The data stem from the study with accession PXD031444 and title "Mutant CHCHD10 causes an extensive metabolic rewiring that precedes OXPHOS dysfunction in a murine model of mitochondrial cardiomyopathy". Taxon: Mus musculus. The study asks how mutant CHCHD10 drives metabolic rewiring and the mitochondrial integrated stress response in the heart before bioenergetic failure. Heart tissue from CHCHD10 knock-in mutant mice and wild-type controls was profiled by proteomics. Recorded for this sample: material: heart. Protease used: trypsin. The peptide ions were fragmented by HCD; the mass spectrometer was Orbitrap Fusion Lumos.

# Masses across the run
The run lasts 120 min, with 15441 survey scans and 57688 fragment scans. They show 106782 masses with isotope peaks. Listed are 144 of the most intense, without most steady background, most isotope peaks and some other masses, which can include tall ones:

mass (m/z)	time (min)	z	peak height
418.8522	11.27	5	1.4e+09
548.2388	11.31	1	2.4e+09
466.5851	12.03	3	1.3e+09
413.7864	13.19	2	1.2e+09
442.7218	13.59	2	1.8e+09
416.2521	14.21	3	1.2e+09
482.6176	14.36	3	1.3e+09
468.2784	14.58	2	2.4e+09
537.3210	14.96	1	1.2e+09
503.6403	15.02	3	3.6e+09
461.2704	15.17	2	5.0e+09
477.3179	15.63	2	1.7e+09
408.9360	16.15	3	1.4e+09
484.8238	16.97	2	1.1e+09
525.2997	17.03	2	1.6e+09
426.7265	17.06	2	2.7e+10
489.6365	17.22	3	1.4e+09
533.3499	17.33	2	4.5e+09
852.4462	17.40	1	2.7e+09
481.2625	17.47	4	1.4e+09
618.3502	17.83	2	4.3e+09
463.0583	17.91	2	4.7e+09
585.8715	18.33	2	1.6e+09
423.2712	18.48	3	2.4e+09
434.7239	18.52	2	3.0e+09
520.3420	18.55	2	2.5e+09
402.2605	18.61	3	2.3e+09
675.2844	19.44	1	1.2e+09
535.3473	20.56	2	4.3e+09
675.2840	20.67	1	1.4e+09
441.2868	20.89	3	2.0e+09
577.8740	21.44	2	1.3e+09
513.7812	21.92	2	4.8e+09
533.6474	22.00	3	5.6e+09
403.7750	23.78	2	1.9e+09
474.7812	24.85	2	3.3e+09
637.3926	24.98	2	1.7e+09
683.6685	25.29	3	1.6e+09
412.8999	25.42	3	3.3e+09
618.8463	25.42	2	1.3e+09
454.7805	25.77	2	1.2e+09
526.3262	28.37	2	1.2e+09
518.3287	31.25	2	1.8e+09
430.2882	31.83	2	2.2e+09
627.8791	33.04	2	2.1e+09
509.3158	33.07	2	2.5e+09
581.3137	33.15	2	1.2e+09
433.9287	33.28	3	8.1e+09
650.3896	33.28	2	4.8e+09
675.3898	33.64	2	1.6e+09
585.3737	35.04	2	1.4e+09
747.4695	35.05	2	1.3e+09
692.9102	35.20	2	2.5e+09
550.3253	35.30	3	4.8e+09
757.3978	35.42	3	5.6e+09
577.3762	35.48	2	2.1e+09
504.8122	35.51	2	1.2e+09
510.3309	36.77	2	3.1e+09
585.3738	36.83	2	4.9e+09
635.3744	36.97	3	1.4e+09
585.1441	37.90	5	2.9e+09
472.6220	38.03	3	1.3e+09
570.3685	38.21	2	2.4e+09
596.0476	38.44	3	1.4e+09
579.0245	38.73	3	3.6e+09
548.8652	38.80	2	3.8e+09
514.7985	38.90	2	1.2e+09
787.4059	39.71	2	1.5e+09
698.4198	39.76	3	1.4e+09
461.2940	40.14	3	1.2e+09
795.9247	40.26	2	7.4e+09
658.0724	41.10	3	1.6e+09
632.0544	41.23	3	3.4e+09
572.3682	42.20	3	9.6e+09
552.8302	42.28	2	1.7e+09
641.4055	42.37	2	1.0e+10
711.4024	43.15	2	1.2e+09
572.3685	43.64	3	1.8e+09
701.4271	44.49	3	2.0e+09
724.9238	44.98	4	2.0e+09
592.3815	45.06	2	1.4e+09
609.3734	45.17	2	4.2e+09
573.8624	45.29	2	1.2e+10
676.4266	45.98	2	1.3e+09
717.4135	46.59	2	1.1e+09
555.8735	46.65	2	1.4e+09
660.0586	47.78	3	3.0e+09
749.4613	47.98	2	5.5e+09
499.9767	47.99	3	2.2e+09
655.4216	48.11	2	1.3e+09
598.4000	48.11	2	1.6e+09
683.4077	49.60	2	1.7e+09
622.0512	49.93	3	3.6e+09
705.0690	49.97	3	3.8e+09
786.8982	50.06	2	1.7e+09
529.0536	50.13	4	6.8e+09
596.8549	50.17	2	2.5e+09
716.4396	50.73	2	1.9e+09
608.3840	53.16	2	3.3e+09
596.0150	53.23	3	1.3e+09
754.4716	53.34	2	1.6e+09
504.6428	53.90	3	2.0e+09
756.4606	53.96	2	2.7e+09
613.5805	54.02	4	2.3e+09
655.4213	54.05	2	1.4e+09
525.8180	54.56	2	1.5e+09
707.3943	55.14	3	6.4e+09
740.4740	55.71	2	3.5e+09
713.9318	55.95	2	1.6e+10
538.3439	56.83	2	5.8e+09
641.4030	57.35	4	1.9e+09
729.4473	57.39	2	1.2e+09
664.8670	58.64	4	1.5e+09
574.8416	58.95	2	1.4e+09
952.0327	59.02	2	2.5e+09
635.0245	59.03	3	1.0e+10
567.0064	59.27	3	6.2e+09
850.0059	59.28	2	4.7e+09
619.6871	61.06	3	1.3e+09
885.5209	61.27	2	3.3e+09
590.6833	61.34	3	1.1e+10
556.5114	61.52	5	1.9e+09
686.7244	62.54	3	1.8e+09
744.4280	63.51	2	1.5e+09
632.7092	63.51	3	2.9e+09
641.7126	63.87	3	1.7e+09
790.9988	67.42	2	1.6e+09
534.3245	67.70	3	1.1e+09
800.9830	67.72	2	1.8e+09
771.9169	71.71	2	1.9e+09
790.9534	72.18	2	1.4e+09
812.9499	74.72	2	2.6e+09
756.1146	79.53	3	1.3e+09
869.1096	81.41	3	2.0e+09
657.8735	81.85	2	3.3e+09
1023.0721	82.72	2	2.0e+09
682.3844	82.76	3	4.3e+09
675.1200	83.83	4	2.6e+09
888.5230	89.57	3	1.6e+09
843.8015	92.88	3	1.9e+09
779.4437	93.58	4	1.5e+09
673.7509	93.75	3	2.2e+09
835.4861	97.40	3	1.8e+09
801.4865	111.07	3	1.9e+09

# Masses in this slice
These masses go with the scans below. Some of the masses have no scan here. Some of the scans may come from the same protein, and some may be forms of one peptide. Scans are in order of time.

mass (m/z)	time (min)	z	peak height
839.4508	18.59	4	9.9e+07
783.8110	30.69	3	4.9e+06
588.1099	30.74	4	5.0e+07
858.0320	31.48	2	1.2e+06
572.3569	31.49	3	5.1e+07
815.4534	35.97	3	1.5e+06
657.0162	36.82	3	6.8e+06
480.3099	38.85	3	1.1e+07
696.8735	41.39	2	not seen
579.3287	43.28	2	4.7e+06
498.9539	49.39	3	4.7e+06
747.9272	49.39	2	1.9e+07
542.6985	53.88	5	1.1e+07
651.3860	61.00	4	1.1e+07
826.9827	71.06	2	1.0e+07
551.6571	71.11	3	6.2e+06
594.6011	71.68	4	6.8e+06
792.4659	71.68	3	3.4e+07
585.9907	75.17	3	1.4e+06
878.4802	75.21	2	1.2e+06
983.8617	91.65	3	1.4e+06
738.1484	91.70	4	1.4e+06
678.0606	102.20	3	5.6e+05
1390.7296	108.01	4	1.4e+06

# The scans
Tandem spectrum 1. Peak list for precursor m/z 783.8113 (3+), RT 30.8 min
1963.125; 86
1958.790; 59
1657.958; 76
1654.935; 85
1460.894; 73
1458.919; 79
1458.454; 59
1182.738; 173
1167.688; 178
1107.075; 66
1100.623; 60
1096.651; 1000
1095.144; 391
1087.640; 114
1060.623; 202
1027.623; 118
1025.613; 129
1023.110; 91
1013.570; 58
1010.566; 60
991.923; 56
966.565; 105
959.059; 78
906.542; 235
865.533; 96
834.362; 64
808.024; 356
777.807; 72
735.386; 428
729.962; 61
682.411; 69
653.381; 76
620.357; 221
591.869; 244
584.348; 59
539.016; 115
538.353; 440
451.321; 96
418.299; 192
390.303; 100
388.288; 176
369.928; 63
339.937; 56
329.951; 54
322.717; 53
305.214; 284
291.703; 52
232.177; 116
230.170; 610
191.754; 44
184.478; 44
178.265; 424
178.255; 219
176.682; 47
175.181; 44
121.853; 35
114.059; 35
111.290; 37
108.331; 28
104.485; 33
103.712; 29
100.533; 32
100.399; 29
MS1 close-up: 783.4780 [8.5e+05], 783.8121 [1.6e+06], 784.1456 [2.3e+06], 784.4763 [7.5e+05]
Ions assigned: [(305.214, "intact tag"), (390.303, "a1"), (418.299, "b1"), (451.321, "y1"), (538.353, "y2"), (584.348, "b5++"), (591.869, "y5++"), (620.357, "b3"), (653.381, "y3"), (735.386, "b4"), (777.807, "prec-H2O+++"), (808.024, "y6++"), (865.533, "y7++"), (906.542, "b8++"), (966.565, "y9++"), (1167.688, "b5"), (1182.738, "y5")]
Sequences that fit: {"(tmtpro)-LSDDK(tmtpro)PK(tmtpro)DSK(tmtpro)": "high"}
Source protein: Peptidyl-prolyl cis-trans isomerase FKBP3 (Fkbp3, Q62446)

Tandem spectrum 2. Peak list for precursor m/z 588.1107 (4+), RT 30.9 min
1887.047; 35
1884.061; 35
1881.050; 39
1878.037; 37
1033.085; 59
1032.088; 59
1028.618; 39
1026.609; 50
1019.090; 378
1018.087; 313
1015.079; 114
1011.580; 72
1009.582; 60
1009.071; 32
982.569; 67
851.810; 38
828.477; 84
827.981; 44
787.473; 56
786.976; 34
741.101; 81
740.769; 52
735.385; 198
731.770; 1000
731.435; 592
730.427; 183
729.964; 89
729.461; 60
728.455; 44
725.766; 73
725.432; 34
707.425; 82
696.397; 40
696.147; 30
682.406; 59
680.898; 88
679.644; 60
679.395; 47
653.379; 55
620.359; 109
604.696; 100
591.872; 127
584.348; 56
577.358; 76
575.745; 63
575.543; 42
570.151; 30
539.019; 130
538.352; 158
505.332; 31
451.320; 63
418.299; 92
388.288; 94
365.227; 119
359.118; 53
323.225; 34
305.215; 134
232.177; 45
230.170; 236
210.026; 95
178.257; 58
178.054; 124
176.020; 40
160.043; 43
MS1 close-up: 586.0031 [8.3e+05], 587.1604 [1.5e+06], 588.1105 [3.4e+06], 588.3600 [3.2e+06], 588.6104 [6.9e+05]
Same neutral mass as scan 1, in a different charge state and at about the same time. Recurring here: that scan's b1, b3, b4, b5++, y1, y2, y3 and y5++.
Ions assigned: [(305.215, "intact tag"), (418.299, "b1"), (451.320, "y1"), (505.332, "b2"), (538.352, "y2"), (539.019, "y6+++"), (577.358, "y7+++"), (584.348, "b5++"), (591.872, "y5++"), (604.696, "b8+++"), (620.359, "b3"), (653.379, "y3"), (735.385, "b4")]
Sequences that fit: {"(tmtpro)-LSDDK(tmtpro)PK(tmtpro)DSK(tmtpro)": "high"}
Source protein: Peptidyl-prolyl cis-trans isomerase FKBP3 (Fkbp3, Q62446)

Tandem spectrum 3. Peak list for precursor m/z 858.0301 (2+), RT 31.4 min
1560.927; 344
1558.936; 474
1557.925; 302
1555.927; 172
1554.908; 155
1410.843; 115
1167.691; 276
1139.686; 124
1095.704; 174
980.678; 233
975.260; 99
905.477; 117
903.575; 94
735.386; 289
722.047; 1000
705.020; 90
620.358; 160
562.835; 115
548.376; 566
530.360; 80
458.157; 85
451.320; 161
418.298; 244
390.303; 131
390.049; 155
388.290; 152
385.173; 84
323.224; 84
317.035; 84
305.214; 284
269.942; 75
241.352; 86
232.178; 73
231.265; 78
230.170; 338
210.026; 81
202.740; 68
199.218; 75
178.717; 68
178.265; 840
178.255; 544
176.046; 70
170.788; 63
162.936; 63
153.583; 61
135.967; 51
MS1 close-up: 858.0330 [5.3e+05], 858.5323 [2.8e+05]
Compared with scan 1, this peptide measures about 634.37 Da lighter. Shared peaks include that scan's b1, b3, b4, b5 and y1. Shifted by that mass: that scan's y5 to 548.376 (y2 here).
Ions assigned: [(305.214, "intact tag"), (390.303, "a1"), (418.298, "b1"), (451.320, "y1"), (530.360, "y2-H2O"), (548.376, "y2"), (620.358, "b3"), (735.386, "b4"), (980.678, "y3"), (1095.704, "y4"), (1167.691, "b5")]
Sequences that fit: {"(tmtpro)-LSDDK(tmtpro)PK(tmtpro)": "high"}
Source protein: Peptidyl-prolyl cis-trans isomerase FKBP3 (Fkbp3, Q62446)

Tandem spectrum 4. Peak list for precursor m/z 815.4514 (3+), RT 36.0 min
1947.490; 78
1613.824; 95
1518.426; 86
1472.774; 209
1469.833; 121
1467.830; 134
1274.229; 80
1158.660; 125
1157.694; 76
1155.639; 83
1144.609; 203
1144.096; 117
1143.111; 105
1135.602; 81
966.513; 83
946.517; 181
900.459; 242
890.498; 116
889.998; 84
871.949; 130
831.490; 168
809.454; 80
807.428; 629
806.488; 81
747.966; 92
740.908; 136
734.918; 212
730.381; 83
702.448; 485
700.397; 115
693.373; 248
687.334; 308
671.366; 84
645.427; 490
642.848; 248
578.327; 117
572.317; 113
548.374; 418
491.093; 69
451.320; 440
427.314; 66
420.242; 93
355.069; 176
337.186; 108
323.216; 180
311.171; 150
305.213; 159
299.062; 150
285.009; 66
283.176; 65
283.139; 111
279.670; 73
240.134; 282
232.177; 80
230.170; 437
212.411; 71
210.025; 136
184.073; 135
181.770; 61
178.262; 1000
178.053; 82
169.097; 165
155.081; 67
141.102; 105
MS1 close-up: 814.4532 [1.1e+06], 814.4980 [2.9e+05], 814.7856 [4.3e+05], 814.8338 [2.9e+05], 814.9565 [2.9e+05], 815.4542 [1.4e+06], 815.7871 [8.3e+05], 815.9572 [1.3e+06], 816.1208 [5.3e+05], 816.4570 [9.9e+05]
Ions assigned: [(155.081, "GP internal"), (305.213, "intact tag"), (323.216, "y3++"), (420.242, "b1"), (451.320, "y1"), (548.374, "y2"), (572.317, "y8-NH3++"), (578.327, "b5++"), (642.848, "b6++"), (645.427, "y3"), (693.373, "b7++"), (702.448, "y4"), (740.908, "b8-H2O++"), (807.428, "b9++"), (809.454, "prec-H2O+++"), (831.490, "y5"), (871.949, "b10++"), (900.459, "b11++"), (946.517, "y6"), (1155.639, "b5")]
Sequences that fit: {"(tmtpro)-DSK(tmtpro)SEETLDEGPPK(tmtpro)": "high"}
Source protein: Peptidyl-prolyl cis-trans isomerase FKBP3 (Fkbp3, Q62446)

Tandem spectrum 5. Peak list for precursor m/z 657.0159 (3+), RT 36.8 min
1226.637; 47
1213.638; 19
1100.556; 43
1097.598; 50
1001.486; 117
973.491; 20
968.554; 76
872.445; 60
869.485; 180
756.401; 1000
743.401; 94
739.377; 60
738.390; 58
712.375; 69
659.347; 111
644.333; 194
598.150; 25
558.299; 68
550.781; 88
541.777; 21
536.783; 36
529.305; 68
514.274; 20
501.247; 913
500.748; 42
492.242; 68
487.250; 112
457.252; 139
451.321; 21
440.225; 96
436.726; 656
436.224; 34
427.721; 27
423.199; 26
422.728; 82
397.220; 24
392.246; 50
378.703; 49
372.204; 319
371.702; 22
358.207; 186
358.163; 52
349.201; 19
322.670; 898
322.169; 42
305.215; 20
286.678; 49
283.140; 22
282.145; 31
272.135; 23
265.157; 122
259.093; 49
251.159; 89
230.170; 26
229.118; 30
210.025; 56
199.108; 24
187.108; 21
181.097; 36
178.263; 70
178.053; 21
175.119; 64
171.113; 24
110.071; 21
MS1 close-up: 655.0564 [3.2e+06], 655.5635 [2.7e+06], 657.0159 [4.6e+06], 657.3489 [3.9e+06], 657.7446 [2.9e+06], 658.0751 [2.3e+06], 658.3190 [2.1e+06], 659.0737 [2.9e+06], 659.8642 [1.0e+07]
Ions assigned: [(110.071, "immonium H"), (171.113, "PT-CO internal"), (175.119, "y1"), (181.097, "PT-H2O internal"), (199.108, "PT internal"), (229.118, "VE internal"), (259.093, "EE internal"), (265.157, "b2++"), (272.135, "y2-NH3"), (283.140, "PAN internal"), (305.215, "intact tag"), (322.670, "b3++"), (358.163, "VEE internal"), (372.204, "b4++"), (378.703, "y7++"), (392.246, "b1"), (427.721, "b5-H2O++"), (436.726, "b5++"), (440.225, "y4-NH3"), (457.252, "y4"), (492.242, "b6-H2O++"), (501.247, "b6++"), (529.305, "b2"), (541.777, "b7-H2O++"), (550.781, "b7++"), (558.299, "y5"), (644.333, "b3"), (659.347, "y6"), (738.390, "y7-H2O"), (739.377, "y7-NH3"), (743.401, "b4"), (756.401, "y7"), (869.485, "y8"), (872.445, "b5"), (968.554, "y9"), (973.491, "a6"), (1001.486, "b6"), (1097.598, "y10"), (1100.556, "b7"), (1213.638, "b8"), (1226.637, "y11")]
Sequences that fit: {"(tmtpro)-SHDVEEVLPTTPANR": "high"}
Source protein: Alpha-sarcoglycan (Sgca, P82350)

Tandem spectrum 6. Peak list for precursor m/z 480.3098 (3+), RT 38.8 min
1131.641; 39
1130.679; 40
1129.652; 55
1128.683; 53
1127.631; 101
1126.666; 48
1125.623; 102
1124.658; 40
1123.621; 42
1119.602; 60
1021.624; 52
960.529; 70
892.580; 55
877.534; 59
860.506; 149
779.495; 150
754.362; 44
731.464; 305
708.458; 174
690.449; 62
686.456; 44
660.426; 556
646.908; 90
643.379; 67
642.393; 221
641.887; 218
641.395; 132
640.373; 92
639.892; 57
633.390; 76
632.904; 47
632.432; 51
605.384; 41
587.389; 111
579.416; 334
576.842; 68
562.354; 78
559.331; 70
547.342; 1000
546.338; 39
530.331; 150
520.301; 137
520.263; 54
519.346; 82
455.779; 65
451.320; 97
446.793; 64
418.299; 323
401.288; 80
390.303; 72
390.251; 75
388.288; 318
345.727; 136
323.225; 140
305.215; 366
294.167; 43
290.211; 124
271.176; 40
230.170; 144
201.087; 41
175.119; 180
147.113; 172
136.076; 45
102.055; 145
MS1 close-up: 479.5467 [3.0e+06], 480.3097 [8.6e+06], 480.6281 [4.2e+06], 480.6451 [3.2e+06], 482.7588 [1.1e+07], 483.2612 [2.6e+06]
Ions assigned: [(102.055, "immonium E"), (305.215, "intact tag"), (345.727, "y4-H2O++"), (390.251, "y5++"), (390.303, "a1"), (418.299, "b1"), (451.320, "y1"), (632.432, "a3"), (660.426, "b3"), (690.449, "y4-H2O"), (708.458, "y4"), (731.464, "b4"), (779.495, "y5"), (1021.624, "y7")]
Sequences that fit: {"(tmtpro)-LLEAGSLK(tmtpro)": "very low", "(tmtpro)-LELAGSLK(tmtpro)": "very low"}
The order of two neighbouring residues is in doubt.
Source protein: Zinc finger protein 827 (Znf827, Q505G8), if the peptide is right

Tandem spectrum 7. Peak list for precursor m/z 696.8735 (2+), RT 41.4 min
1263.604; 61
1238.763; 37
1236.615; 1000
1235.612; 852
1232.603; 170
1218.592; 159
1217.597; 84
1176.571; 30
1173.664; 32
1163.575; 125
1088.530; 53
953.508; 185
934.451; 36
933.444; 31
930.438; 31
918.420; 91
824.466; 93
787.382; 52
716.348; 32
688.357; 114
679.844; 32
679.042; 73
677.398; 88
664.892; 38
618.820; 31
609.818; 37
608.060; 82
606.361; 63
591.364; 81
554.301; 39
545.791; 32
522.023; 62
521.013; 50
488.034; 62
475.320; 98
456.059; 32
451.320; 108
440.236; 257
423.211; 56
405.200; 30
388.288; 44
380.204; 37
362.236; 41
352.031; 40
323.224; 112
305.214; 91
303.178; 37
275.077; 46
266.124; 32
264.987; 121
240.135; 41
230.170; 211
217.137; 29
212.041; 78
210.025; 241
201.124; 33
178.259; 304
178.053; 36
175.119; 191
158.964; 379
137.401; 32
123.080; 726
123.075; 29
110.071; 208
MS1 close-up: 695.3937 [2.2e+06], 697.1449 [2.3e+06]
Ions assigned: [(110.071, "immonium H"), (175.119, "y1"), (303.178, "y2"), (305.214, "intact tag"), (362.236, "b1"), (423.211, "y3-NH3"), (440.236, "y3"), (475.320, "b2"), (545.791, "b7++"), (606.361, "b3"), (609.818, "b8++"), (677.398, "b4"), (688.357, "prec-NH3++"), (716.348, "y5"), (787.382, "y6"), (824.466, "b5"), (918.420, "y7"), (953.508, "b6")]
Sequences that fit: {"(tmtpro)-GLMAFEHQR": "high"}
Source protein: Neutral alpha-glucosidase AB (Ganab, Q8BHN3)

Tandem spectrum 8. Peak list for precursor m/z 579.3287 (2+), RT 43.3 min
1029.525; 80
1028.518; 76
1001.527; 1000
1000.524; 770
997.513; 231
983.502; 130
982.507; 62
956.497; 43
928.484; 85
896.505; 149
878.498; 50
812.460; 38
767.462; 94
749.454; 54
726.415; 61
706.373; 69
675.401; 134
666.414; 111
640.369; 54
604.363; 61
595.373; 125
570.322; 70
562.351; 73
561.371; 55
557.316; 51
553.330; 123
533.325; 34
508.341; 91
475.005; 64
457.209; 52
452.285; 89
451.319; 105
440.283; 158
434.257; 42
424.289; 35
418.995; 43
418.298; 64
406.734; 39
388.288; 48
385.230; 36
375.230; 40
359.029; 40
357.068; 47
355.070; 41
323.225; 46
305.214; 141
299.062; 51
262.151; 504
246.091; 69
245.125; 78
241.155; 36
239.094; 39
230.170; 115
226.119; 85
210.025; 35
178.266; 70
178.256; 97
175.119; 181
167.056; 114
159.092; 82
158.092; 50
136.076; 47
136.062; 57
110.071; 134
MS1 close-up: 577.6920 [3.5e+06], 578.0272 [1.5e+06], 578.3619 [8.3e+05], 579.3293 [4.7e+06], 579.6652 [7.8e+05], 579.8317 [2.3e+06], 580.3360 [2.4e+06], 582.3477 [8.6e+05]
Ions assigned: [(158.092, "y1-NH3"), (175.119, "y1"), (245.125, "y2-NH3"), (262.151, "y2"), (305.214, "intact tag"), (424.289, "a1"), (452.285, "b1"), (553.330, "b2"), (570.322, "prec-H2O++"), (666.414, "b3"), (706.373, "y6"), (749.454, "b4-H2O"), (767.462, "b4"), (878.498, "b5-H2O"), (896.505, "b5")]
Sequences that fit: {"(tmtpro)-FTLTESR": "high"}
Source protein: Peptidyl-glycine alpha-amidating monooxygenase (Pam, P97467)

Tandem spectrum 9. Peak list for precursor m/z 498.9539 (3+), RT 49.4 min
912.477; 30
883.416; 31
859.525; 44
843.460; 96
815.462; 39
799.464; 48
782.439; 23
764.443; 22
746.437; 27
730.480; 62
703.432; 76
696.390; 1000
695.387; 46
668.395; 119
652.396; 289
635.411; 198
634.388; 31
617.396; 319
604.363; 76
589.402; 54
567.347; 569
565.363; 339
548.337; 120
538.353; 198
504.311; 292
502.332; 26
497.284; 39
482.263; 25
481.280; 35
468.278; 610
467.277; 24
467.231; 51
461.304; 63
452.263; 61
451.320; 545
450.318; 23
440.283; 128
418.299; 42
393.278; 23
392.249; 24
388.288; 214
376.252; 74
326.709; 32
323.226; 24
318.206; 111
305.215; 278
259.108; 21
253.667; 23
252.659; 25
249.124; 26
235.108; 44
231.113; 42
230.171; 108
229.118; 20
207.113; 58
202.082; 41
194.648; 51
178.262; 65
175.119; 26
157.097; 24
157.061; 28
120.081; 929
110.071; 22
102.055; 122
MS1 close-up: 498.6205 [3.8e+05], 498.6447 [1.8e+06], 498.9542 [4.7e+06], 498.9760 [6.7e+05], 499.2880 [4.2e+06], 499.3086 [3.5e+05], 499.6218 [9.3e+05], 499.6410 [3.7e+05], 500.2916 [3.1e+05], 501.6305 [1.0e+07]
Ions assigned: [(102.055, "immonium E"), (120.081, "immonium F"), (202.082, "SN internal"), (207.113, "FS-CO internal"), (229.118, "VE internal"), (235.108, "FS internal"), (305.215, "intact tag"), (440.283, "a1"), (451.320, "y1"), (468.278, "b1"), (548.337, "y2-NH3"), (565.363, "y2"), (567.347, "b2"), (634.388, "y3-H2O"), (652.396, "y3"), (668.395, "a3"), (696.390, "b3"), (782.439, "y4-NH3"), (799.464, "y4"), (815.462, "a4"), (843.460, "b4"), (912.477, "b5-H2O")]
Sequences that fit: {"(tmtpro)-YVEFSNK(tmtpro)": "high"}
Source protein: Angiotensin-converting enzyme (Ace, P09470)
Probably mixed in: (tmtpro)-AQLLEPSK(tmtpro) (3+, m/z 498.64): b2 504.311, y2 538.353, b3 617.396, b4 730.480, y4 764.443, b5 859.525

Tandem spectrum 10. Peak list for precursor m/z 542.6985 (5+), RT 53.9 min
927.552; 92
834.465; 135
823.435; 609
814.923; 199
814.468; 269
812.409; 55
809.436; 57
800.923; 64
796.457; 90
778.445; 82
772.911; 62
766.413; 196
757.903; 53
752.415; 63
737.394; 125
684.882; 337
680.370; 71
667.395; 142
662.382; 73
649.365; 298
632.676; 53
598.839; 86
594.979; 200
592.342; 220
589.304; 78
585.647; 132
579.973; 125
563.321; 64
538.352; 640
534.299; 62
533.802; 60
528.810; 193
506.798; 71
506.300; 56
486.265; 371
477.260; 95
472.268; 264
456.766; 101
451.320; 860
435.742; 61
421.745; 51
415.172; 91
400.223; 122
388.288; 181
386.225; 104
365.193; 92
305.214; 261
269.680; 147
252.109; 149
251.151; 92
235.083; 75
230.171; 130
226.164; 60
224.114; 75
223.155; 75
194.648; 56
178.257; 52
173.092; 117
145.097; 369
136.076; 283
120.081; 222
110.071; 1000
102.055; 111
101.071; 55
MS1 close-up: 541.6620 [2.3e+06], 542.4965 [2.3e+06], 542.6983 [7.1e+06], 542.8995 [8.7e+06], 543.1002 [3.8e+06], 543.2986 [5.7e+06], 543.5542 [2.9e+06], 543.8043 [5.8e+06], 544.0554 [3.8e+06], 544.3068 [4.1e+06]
Ions assigned: [(102.055, "immonium E"), (110.071, "immonium H"), (120.081, "immonium F"), (136.076, "immonium Y"), (145.097, "a2"), (173.092, "b2"), (223.155, "HL-CO internal"), (224.114, "NH-CO internal"), (226.164, "y1++"), (251.151, "HL internal"), (252.109, "NH internal"), (269.680, "y2++"), (305.214, "intact tag"), (365.193, "NHL internal"), (415.172, "YNH internal"), (451.320, "y1"), (477.260, "b6-H2O++"), (486.265, "b6++"), (533.802, "b7-H2O++"), (534.299, "b7-NH3++"), (538.352, "y2"), (592.342, "b8++"), (594.979, "b13+++"), (632.676, "b14+++"), (649.365, "b9++"), (662.382, "NK(tmtpro)D internal"), (667.395, "y3"), (684.882, "b10++"), (757.903, "b11-NH3++"), (766.413, "b11++"), (796.457, "y4-H2O"), (814.468, "y4"), (814.923, "b12-NH3++"), (823.435, "b12++"), (834.465, "b5"), (927.552, "y5")]
Sequences that fit: {"TANK(tmtpro)DHLVNAYNHLFESK(tmtpro)": "high"}
Source protein: Peptidyl-prolyl cis-trans isomerase FKBP3 (Fkbp3, Q62446)

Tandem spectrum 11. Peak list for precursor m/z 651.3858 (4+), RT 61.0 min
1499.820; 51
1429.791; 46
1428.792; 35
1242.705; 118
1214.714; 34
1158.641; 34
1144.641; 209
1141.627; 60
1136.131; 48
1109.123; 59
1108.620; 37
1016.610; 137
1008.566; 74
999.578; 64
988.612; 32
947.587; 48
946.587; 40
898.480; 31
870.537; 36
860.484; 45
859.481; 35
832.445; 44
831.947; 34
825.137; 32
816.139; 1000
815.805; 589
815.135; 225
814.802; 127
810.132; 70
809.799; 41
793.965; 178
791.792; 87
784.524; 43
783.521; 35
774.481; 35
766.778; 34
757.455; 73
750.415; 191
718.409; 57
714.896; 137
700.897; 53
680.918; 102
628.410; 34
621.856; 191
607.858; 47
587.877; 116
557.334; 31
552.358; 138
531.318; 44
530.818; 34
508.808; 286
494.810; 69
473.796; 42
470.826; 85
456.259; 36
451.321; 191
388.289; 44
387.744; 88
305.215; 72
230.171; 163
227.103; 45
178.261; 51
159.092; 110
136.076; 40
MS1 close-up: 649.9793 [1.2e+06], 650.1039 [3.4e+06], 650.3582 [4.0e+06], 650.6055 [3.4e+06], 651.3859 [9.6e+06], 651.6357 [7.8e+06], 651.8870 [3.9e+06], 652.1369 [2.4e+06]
Ions assigned: [(136.076, "immonium Y"), (159.092, "immonium W"), (305.215, "intact tag"), (387.744, "b4++"), (451.321, "y1"), (470.826, "y3++"), (508.808, "b6++"), (552.358, "y4++"), (557.334, "b7++"), (587.877, "y5++"), (621.856, "b8++"), (628.410, "b3-NH3"), (680.918, "y6++"), (714.896, "b9++"), (750.415, "b10++"), (757.455, "b4-NH3"), (774.481, "b4"), (793.965, "y8++"), (831.947, "b11++"), (832.445, "b11++ M+1"), (870.537, "b5-NH3"), (988.612, "a6"), (999.578, "b6-NH3"), (1016.610, "b6"), (1214.714, "a8"), (1242.705, "b8"), (1428.792, "b9"), (1429.791, "b9 M+1"), (1499.820, "b10")]
Sequences that fit: {"(tmtpro)-ARLEIEPEWAYGK(tmtpro)K(tmtpro)": "high"}
Source protein: Peptidyl-prolyl cis-trans isomerase FKBP3 (Fkbp3, Q62446)

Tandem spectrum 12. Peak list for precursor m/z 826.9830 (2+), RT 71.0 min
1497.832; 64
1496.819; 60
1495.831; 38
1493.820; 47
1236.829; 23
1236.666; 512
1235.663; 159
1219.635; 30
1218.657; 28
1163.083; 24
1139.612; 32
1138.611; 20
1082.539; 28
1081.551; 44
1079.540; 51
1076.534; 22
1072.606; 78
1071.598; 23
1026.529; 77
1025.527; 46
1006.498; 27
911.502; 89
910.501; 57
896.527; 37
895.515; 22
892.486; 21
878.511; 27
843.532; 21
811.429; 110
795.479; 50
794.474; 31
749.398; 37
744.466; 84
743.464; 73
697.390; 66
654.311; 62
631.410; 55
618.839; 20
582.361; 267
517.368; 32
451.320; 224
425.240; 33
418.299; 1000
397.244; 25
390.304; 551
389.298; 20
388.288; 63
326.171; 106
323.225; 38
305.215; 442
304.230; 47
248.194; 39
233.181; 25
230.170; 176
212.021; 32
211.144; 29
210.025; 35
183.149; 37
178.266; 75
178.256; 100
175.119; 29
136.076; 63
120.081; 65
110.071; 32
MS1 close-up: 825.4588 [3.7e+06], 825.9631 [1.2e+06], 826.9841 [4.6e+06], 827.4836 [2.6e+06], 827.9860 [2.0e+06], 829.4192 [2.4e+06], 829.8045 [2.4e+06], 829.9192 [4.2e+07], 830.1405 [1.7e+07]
Ions assigned: [(183.149, "PL-CO internal"), (211.144, "PL internal"), (305.215, "intact tag"), (326.171, "PLD internal"), (390.304, "a1"), (418.299, "b1"), (425.240, "PLDV internal"), (451.320, "y1"), (582.361, "y2"), (654.311, "PLDVND internal"), (697.390, "y3"), (743.464, "b4"), (811.429, "y4"), (892.486, "y5-H2O"), (910.501, "y5"), (1025.527, "y6"), (1071.598, "b7"), (1138.611, "y7"), (1235.663, "y8")]
Sequences that fit: {"(tmtpro)-IPLDVNDMK(tmtpro)": "high"}
Source protein: Cysteine desulfurase (Nfs1, Q9Z1J3)

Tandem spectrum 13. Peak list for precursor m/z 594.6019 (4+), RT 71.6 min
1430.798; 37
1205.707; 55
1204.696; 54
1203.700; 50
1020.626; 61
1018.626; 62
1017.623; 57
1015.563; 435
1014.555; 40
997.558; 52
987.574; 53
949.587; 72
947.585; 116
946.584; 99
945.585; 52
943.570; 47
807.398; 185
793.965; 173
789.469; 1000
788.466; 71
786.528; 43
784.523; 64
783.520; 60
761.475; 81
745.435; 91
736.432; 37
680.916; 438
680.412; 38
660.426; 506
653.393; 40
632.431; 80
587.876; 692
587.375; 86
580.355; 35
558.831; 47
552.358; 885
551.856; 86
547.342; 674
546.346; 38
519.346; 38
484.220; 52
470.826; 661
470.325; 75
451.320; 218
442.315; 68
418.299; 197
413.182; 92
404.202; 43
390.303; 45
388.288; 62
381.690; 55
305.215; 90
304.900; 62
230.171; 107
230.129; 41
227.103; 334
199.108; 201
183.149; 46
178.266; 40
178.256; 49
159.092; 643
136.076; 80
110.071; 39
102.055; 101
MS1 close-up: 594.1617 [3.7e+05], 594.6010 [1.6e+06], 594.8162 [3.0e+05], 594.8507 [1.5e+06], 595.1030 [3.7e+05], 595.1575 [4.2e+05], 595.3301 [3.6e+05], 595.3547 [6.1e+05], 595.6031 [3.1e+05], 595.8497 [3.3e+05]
Compared with scan 11, the neutral mass is about 227.14 Da lighter. Recurring here: that scan's y1, y3++, y4++, y5++, y6++ and y8++. Moved by the same mass: scan 11's b4 to 547.342 (b2 here), b6 to 789.469 (b4 here), b8 to 1015.563 (b6 here).
Ions assigned: [(102.055, "immonium E"), (136.076, "immonium Y"), (159.092, "immonium W"), (199.108, "EP-CO internal"), (227.103, "EP internal"), (305.215, "intact tag"), (390.303, "a1"), (413.182, "PEW internal"), (418.299, "b1"), (442.315, "y2++"), (451.320, "y1"), (470.826, "y3++"), (484.220, "PEWA internal"), (519.346, "a2"), (547.342, "b2"), (552.358, "y4++"), (587.876, "y5++"), (632.431, "a3"), (653.393, "YGK(tmtpro) internal"), (660.426, "b3"), (680.916, "y6++"), (736.432, "y7-H2O++"), (745.435, "y7++"), (761.475, "a4"), (789.469, "b4"), (793.965, "y8++"), (987.574, "a6"), (997.558, "b6-H2O"), (1015.563, "b6")]
Sequences that fit: {"(tmtpro)-LEIEPEWAYGK(tmtpro)K(tmtpro)": "high"}
Source protein: Peptidyl-prolyl cis-trans isomerase FKBP3 (Fkbp3, Q62446)

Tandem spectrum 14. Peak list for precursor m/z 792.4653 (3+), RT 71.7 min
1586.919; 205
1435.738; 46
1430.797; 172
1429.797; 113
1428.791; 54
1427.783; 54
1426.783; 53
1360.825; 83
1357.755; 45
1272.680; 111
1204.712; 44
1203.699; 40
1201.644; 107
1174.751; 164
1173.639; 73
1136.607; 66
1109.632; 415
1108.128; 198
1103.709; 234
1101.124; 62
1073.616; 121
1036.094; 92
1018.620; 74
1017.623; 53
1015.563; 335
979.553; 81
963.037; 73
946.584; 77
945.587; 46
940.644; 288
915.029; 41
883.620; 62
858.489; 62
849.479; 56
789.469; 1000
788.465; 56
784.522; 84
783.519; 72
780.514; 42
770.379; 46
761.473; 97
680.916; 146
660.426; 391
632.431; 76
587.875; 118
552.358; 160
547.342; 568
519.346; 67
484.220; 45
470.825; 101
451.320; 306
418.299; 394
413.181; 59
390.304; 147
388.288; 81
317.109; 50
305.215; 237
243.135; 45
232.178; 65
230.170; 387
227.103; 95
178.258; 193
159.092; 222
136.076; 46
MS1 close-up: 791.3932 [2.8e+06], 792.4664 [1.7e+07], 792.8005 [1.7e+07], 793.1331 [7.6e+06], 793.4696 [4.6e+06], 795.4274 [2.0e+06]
Same neutral mass as scan 13, in a different charge state and at about the same time. Recurring here: that scan's b3, b4, b6, y1, y3++, y4++, y5++ and y6++.
Ions assigned: [(136.076, "immonium Y"), (159.092, "immonium W"), (227.103, "EP internal"), (243.135, "EI internal"), (305.215, "intact tag"), (390.304, "a1"), (413.181, "PEW internal"), (418.299, "b1"), (451.320, "y1"), (470.825, "y3++"), (484.220, "PEWA internal"), (519.346, "a2"), (547.342, "b2"), (552.358, "y4++"), (587.875, "y5++"), (632.431, "a3"), (660.426, "b3"), (680.916, "y6++"), (761.473, "a4"), (789.469, "b4"), (849.479, "y9-H2O++"), (858.489, "y9++"), (883.620, "y2"), (915.029, "y10++"), (940.644, "y3"), (963.037, "b11++"), (979.553, "y11++"), (1015.563, "b6"), (1103.709, "y4"), (1174.751, "y5"), (1201.644, "b7"), (1272.680, "b8"), (1360.825, "y6"), (1435.738, "b9"), (1586.919, "y8")]
Sequences that fit: {"(tmtpro)-LEIEPEWAYGK(tmtpro)K(tmtpro)": "high"}
Source protein: Peptidyl-prolyl cis-trans isomerase FKBP3 (Fkbp3, Q62446)

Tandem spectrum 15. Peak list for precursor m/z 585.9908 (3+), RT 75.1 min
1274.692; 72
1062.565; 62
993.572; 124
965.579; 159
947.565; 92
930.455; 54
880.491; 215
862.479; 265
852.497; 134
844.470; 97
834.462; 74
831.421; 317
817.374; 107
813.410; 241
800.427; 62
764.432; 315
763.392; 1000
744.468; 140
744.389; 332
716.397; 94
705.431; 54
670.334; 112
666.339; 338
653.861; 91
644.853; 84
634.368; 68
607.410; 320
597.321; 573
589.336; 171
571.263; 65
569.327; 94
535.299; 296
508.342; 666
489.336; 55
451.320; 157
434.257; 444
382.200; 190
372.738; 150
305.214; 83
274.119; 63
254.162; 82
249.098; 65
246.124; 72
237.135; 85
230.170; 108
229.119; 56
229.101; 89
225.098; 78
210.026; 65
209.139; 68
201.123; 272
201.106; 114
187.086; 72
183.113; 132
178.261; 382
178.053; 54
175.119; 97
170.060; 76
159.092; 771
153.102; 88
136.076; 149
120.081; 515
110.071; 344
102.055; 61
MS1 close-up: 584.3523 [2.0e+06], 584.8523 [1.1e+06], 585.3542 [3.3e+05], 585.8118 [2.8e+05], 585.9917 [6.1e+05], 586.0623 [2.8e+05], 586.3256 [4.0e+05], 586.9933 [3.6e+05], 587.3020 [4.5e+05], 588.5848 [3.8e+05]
Ions assigned: [(102.055, "a1"), (120.081, "immonium F"), (175.119, "y1"), (201.123, "a2"), (229.119, "b2"), (382.200, "y6++"), (535.299, "y4"), (666.339, "y5"), (763.392, "y6"), (764.432, "y13++"), (852.497, "a8"), (862.479, "b8-H2O"), (880.491, "b8"), (965.579, "a9"), (993.572, "b9"), (1274.692, "y11")]
Sequences that fit: {"EVPRPLSTLPMFNVR": "high"}
Source protein: Alpha-sarcoglycan (Sgca, P82350)

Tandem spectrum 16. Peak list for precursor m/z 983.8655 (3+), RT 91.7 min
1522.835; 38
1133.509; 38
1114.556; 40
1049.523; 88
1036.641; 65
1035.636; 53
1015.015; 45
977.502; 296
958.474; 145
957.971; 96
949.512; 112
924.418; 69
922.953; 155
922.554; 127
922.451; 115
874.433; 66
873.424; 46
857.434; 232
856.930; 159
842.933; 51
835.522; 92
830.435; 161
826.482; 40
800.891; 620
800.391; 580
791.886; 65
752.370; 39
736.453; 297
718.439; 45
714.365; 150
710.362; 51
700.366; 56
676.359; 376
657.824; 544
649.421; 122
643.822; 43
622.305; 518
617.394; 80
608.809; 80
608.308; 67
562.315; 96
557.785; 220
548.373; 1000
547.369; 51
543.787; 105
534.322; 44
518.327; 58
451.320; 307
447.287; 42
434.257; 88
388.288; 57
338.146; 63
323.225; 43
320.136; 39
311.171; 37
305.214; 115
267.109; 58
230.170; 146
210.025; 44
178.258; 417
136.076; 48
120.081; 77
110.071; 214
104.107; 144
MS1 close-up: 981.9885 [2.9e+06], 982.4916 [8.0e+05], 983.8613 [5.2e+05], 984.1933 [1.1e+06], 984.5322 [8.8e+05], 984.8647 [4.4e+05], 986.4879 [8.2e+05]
Ions assigned: [(110.071, "immonium H"), (120.081, "immonium F"), (267.109, "HE internal"), (305.214, "intact tag"), (320.136, "HEA-H2O internal"), (338.146, "HEA internal"), (434.257, "b1"), (451.320, "y1"), (518.327, "y7++"), (534.322, "a3"), (548.373, "y2"), (557.785, "b8++"), (562.315, "b3"), (622.305, "b9++"), (649.421, "y3"), (657.824, "b10++"), (676.359, "b4"), (714.365, "b11++"), (718.439, "y4-H2O"), (736.453, "y4"), (800.391, "b13++"), (800.891, "b13++ M+1"), (830.435, "b6"), (835.522, "y5"), (856.930, "b14++"), (857.434, "b14++ M+1"), (922.451, "b15++"), (922.554, "y6"), (922.953, "b15++ M+1"), (949.512, "a7"), (957.971, "b16++"), (958.474, "b16++ M+1"), (977.502, "b7"), (1035.636, "y7"), (1036.641, "y7 M+1"), (1049.523, "b18-NH3++"), (1114.556, "b8"), (1522.835, "y12")]
Sequences that fit: {"(tmtpro)-EGANPGFHEAIGDIMALSVSTPK(tmtpro)": "high"}
Source protein: Angiotensin-converting enzyme (Ace, P09470)

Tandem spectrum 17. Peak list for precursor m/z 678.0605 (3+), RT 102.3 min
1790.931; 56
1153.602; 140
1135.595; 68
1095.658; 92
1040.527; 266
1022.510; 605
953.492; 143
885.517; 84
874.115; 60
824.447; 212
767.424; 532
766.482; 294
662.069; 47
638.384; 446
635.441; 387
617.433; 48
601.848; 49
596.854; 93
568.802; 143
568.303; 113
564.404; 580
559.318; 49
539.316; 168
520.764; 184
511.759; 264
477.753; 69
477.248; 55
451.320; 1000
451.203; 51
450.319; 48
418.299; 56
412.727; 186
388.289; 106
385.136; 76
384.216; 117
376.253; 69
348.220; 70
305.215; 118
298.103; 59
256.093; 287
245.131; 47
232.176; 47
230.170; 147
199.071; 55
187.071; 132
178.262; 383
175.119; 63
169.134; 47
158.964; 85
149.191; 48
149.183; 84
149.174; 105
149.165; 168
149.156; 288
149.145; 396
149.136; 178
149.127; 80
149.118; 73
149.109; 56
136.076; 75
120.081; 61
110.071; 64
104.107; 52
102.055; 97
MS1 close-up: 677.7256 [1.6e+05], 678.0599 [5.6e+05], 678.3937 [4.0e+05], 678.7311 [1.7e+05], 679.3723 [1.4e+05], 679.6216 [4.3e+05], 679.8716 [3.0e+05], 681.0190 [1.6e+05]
Ions assigned: [(102.055, "immonium E"), (136.076, "immonium Y"), (187.071, "EG internal"), (245.131, "LM internal"), (305.215, "intact tag"), (376.253, "b1"), (451.320, "y1"), (539.316, "b2"), (564.404, "y2"), (617.433, "y3-H2O"), (635.441, "y3"), (638.384, "b3"), (766.482, "y4"), (767.424, "b4"), (824.447, "b5"), (953.492, "b6"), (1022.510, "b7-H2O"), (1040.527, "b7"), (1135.595, "b8-H2O"), (1153.602, "b8")]
Sequences that fit: {"(tmtpro)-AYVEGESLLMALK(tmtpro)": "high"}
Source protein: Cysteine desulfurase (Nfs1, Q9Z1J3)

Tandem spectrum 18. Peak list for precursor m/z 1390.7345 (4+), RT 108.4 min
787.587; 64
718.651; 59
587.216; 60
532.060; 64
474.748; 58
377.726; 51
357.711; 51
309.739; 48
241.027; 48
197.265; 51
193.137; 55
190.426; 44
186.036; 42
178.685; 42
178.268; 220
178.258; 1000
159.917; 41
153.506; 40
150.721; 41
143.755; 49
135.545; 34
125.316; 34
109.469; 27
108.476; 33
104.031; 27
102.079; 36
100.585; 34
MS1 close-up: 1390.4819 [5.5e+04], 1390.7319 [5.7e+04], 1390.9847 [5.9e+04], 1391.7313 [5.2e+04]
Ions assigned: no ion series assigned
Sequences that fit: none found

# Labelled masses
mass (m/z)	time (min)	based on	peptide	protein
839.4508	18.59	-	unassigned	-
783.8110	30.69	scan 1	(tmtpro)-LSDDK(tmtpro)PK(tmtpro)DSK(tmtpro)	Fkbp3
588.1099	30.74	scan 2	(tmtpro)-LSDDK(tmtpro)PK(tmtpro)DSK(tmtpro)	Fkbp3
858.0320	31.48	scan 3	(tmtpro)-LSDDK(tmtpro)PK(tmtpro)	Fkbp3
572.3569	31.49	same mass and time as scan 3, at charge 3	(tmtpro)-LSDDK(tmtpro)PK(tmtpro)	Fkbp3
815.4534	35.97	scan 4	(tmtpro)-DSK(tmtpro)SEETLDEGPPK(tmtpro)	Fkbp3
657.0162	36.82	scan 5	(tmtpro)-SHDVEEVLPTTPANR	Sgca
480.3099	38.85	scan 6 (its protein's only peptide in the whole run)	(tmtpro)-LLEAGSLK(tmtpro) (only a guess)	Znf827, if the peptide is right (rests on one peptide)
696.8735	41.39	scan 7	(tmtpro)-GLMAFEHQR	Ganab
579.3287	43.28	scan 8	(tmtpro)-FTLTESR	Pam
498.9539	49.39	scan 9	(tmtpro)-YVEFSNK(tmtpro)	Ace
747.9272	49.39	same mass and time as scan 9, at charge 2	(tmtpro)-YVEFSNK(tmtpro)	Ace
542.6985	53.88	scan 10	TANK(tmtpro)DHLVNAYNHLFESK(tmtpro)	Fkbp3
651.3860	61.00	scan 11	(tmtpro)-ARLEIEPEWAYGK(tmtpro)K(tmtpro)	Fkbp3
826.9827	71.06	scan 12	(tmtpro)-IPLDVNDMK(tmtpro)	Nfs1
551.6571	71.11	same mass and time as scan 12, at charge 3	(tmtpro)-IPLDVNDMK(tmtpro)	Nfs1
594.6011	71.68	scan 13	(tmtpro)-LEIEPEWAYGK(tmtpro)K(tmtpro)	Fkbp3
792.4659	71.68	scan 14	(tmtpro)-LEIEPEWAYGK(tmtpro)K(tmtpro)	Fkbp3
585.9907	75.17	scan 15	EVPRPLSTLPMFNVR	Sgca
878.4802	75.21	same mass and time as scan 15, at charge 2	EVPRPLSTLPMFNVR	Sgca
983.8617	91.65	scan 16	(tmtpro)-EGANPGFHEAIGDIMALSVSTPK(tmtpro)	Ace
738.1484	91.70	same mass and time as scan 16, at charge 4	(tmtpro)-EGANPGFHEAIGDIMALSVSTPK(tmtpro)	Ace
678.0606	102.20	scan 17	(tmtpro)-AYVEGESLLMALK(tmtpro)	Nfs1
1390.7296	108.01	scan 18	unassigned	-

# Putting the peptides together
- Scans 1, 2, 3, 4, 10, 11, 13 and 14: 6 peptides of Peptidyl-prolyl cis-trans isomerase FKBP3 (Fkbp3, Q62446). These scans cover residues 53-70, 90-110 and 188-201 of its 224 residues.
- Scans 5 and 15: 2 peptides of Alpha-sarcoglycan (Sgca, P82350). These scans cover residues 142-156 and 352-366 of its 387 residues.
- Scans 9 and 16: 2 peptides of Angiotensin-converting enzyme (Ace, P09470). These scans cover residues 810-816 and 1013-1035 of its 1312 residues.
- Scans 12 and 17: 2 peptides of Cysteine desulfurase (Nfs1, Q9Z1J3). These scans cover residues 242-250 and 361-373 of its 459 residues.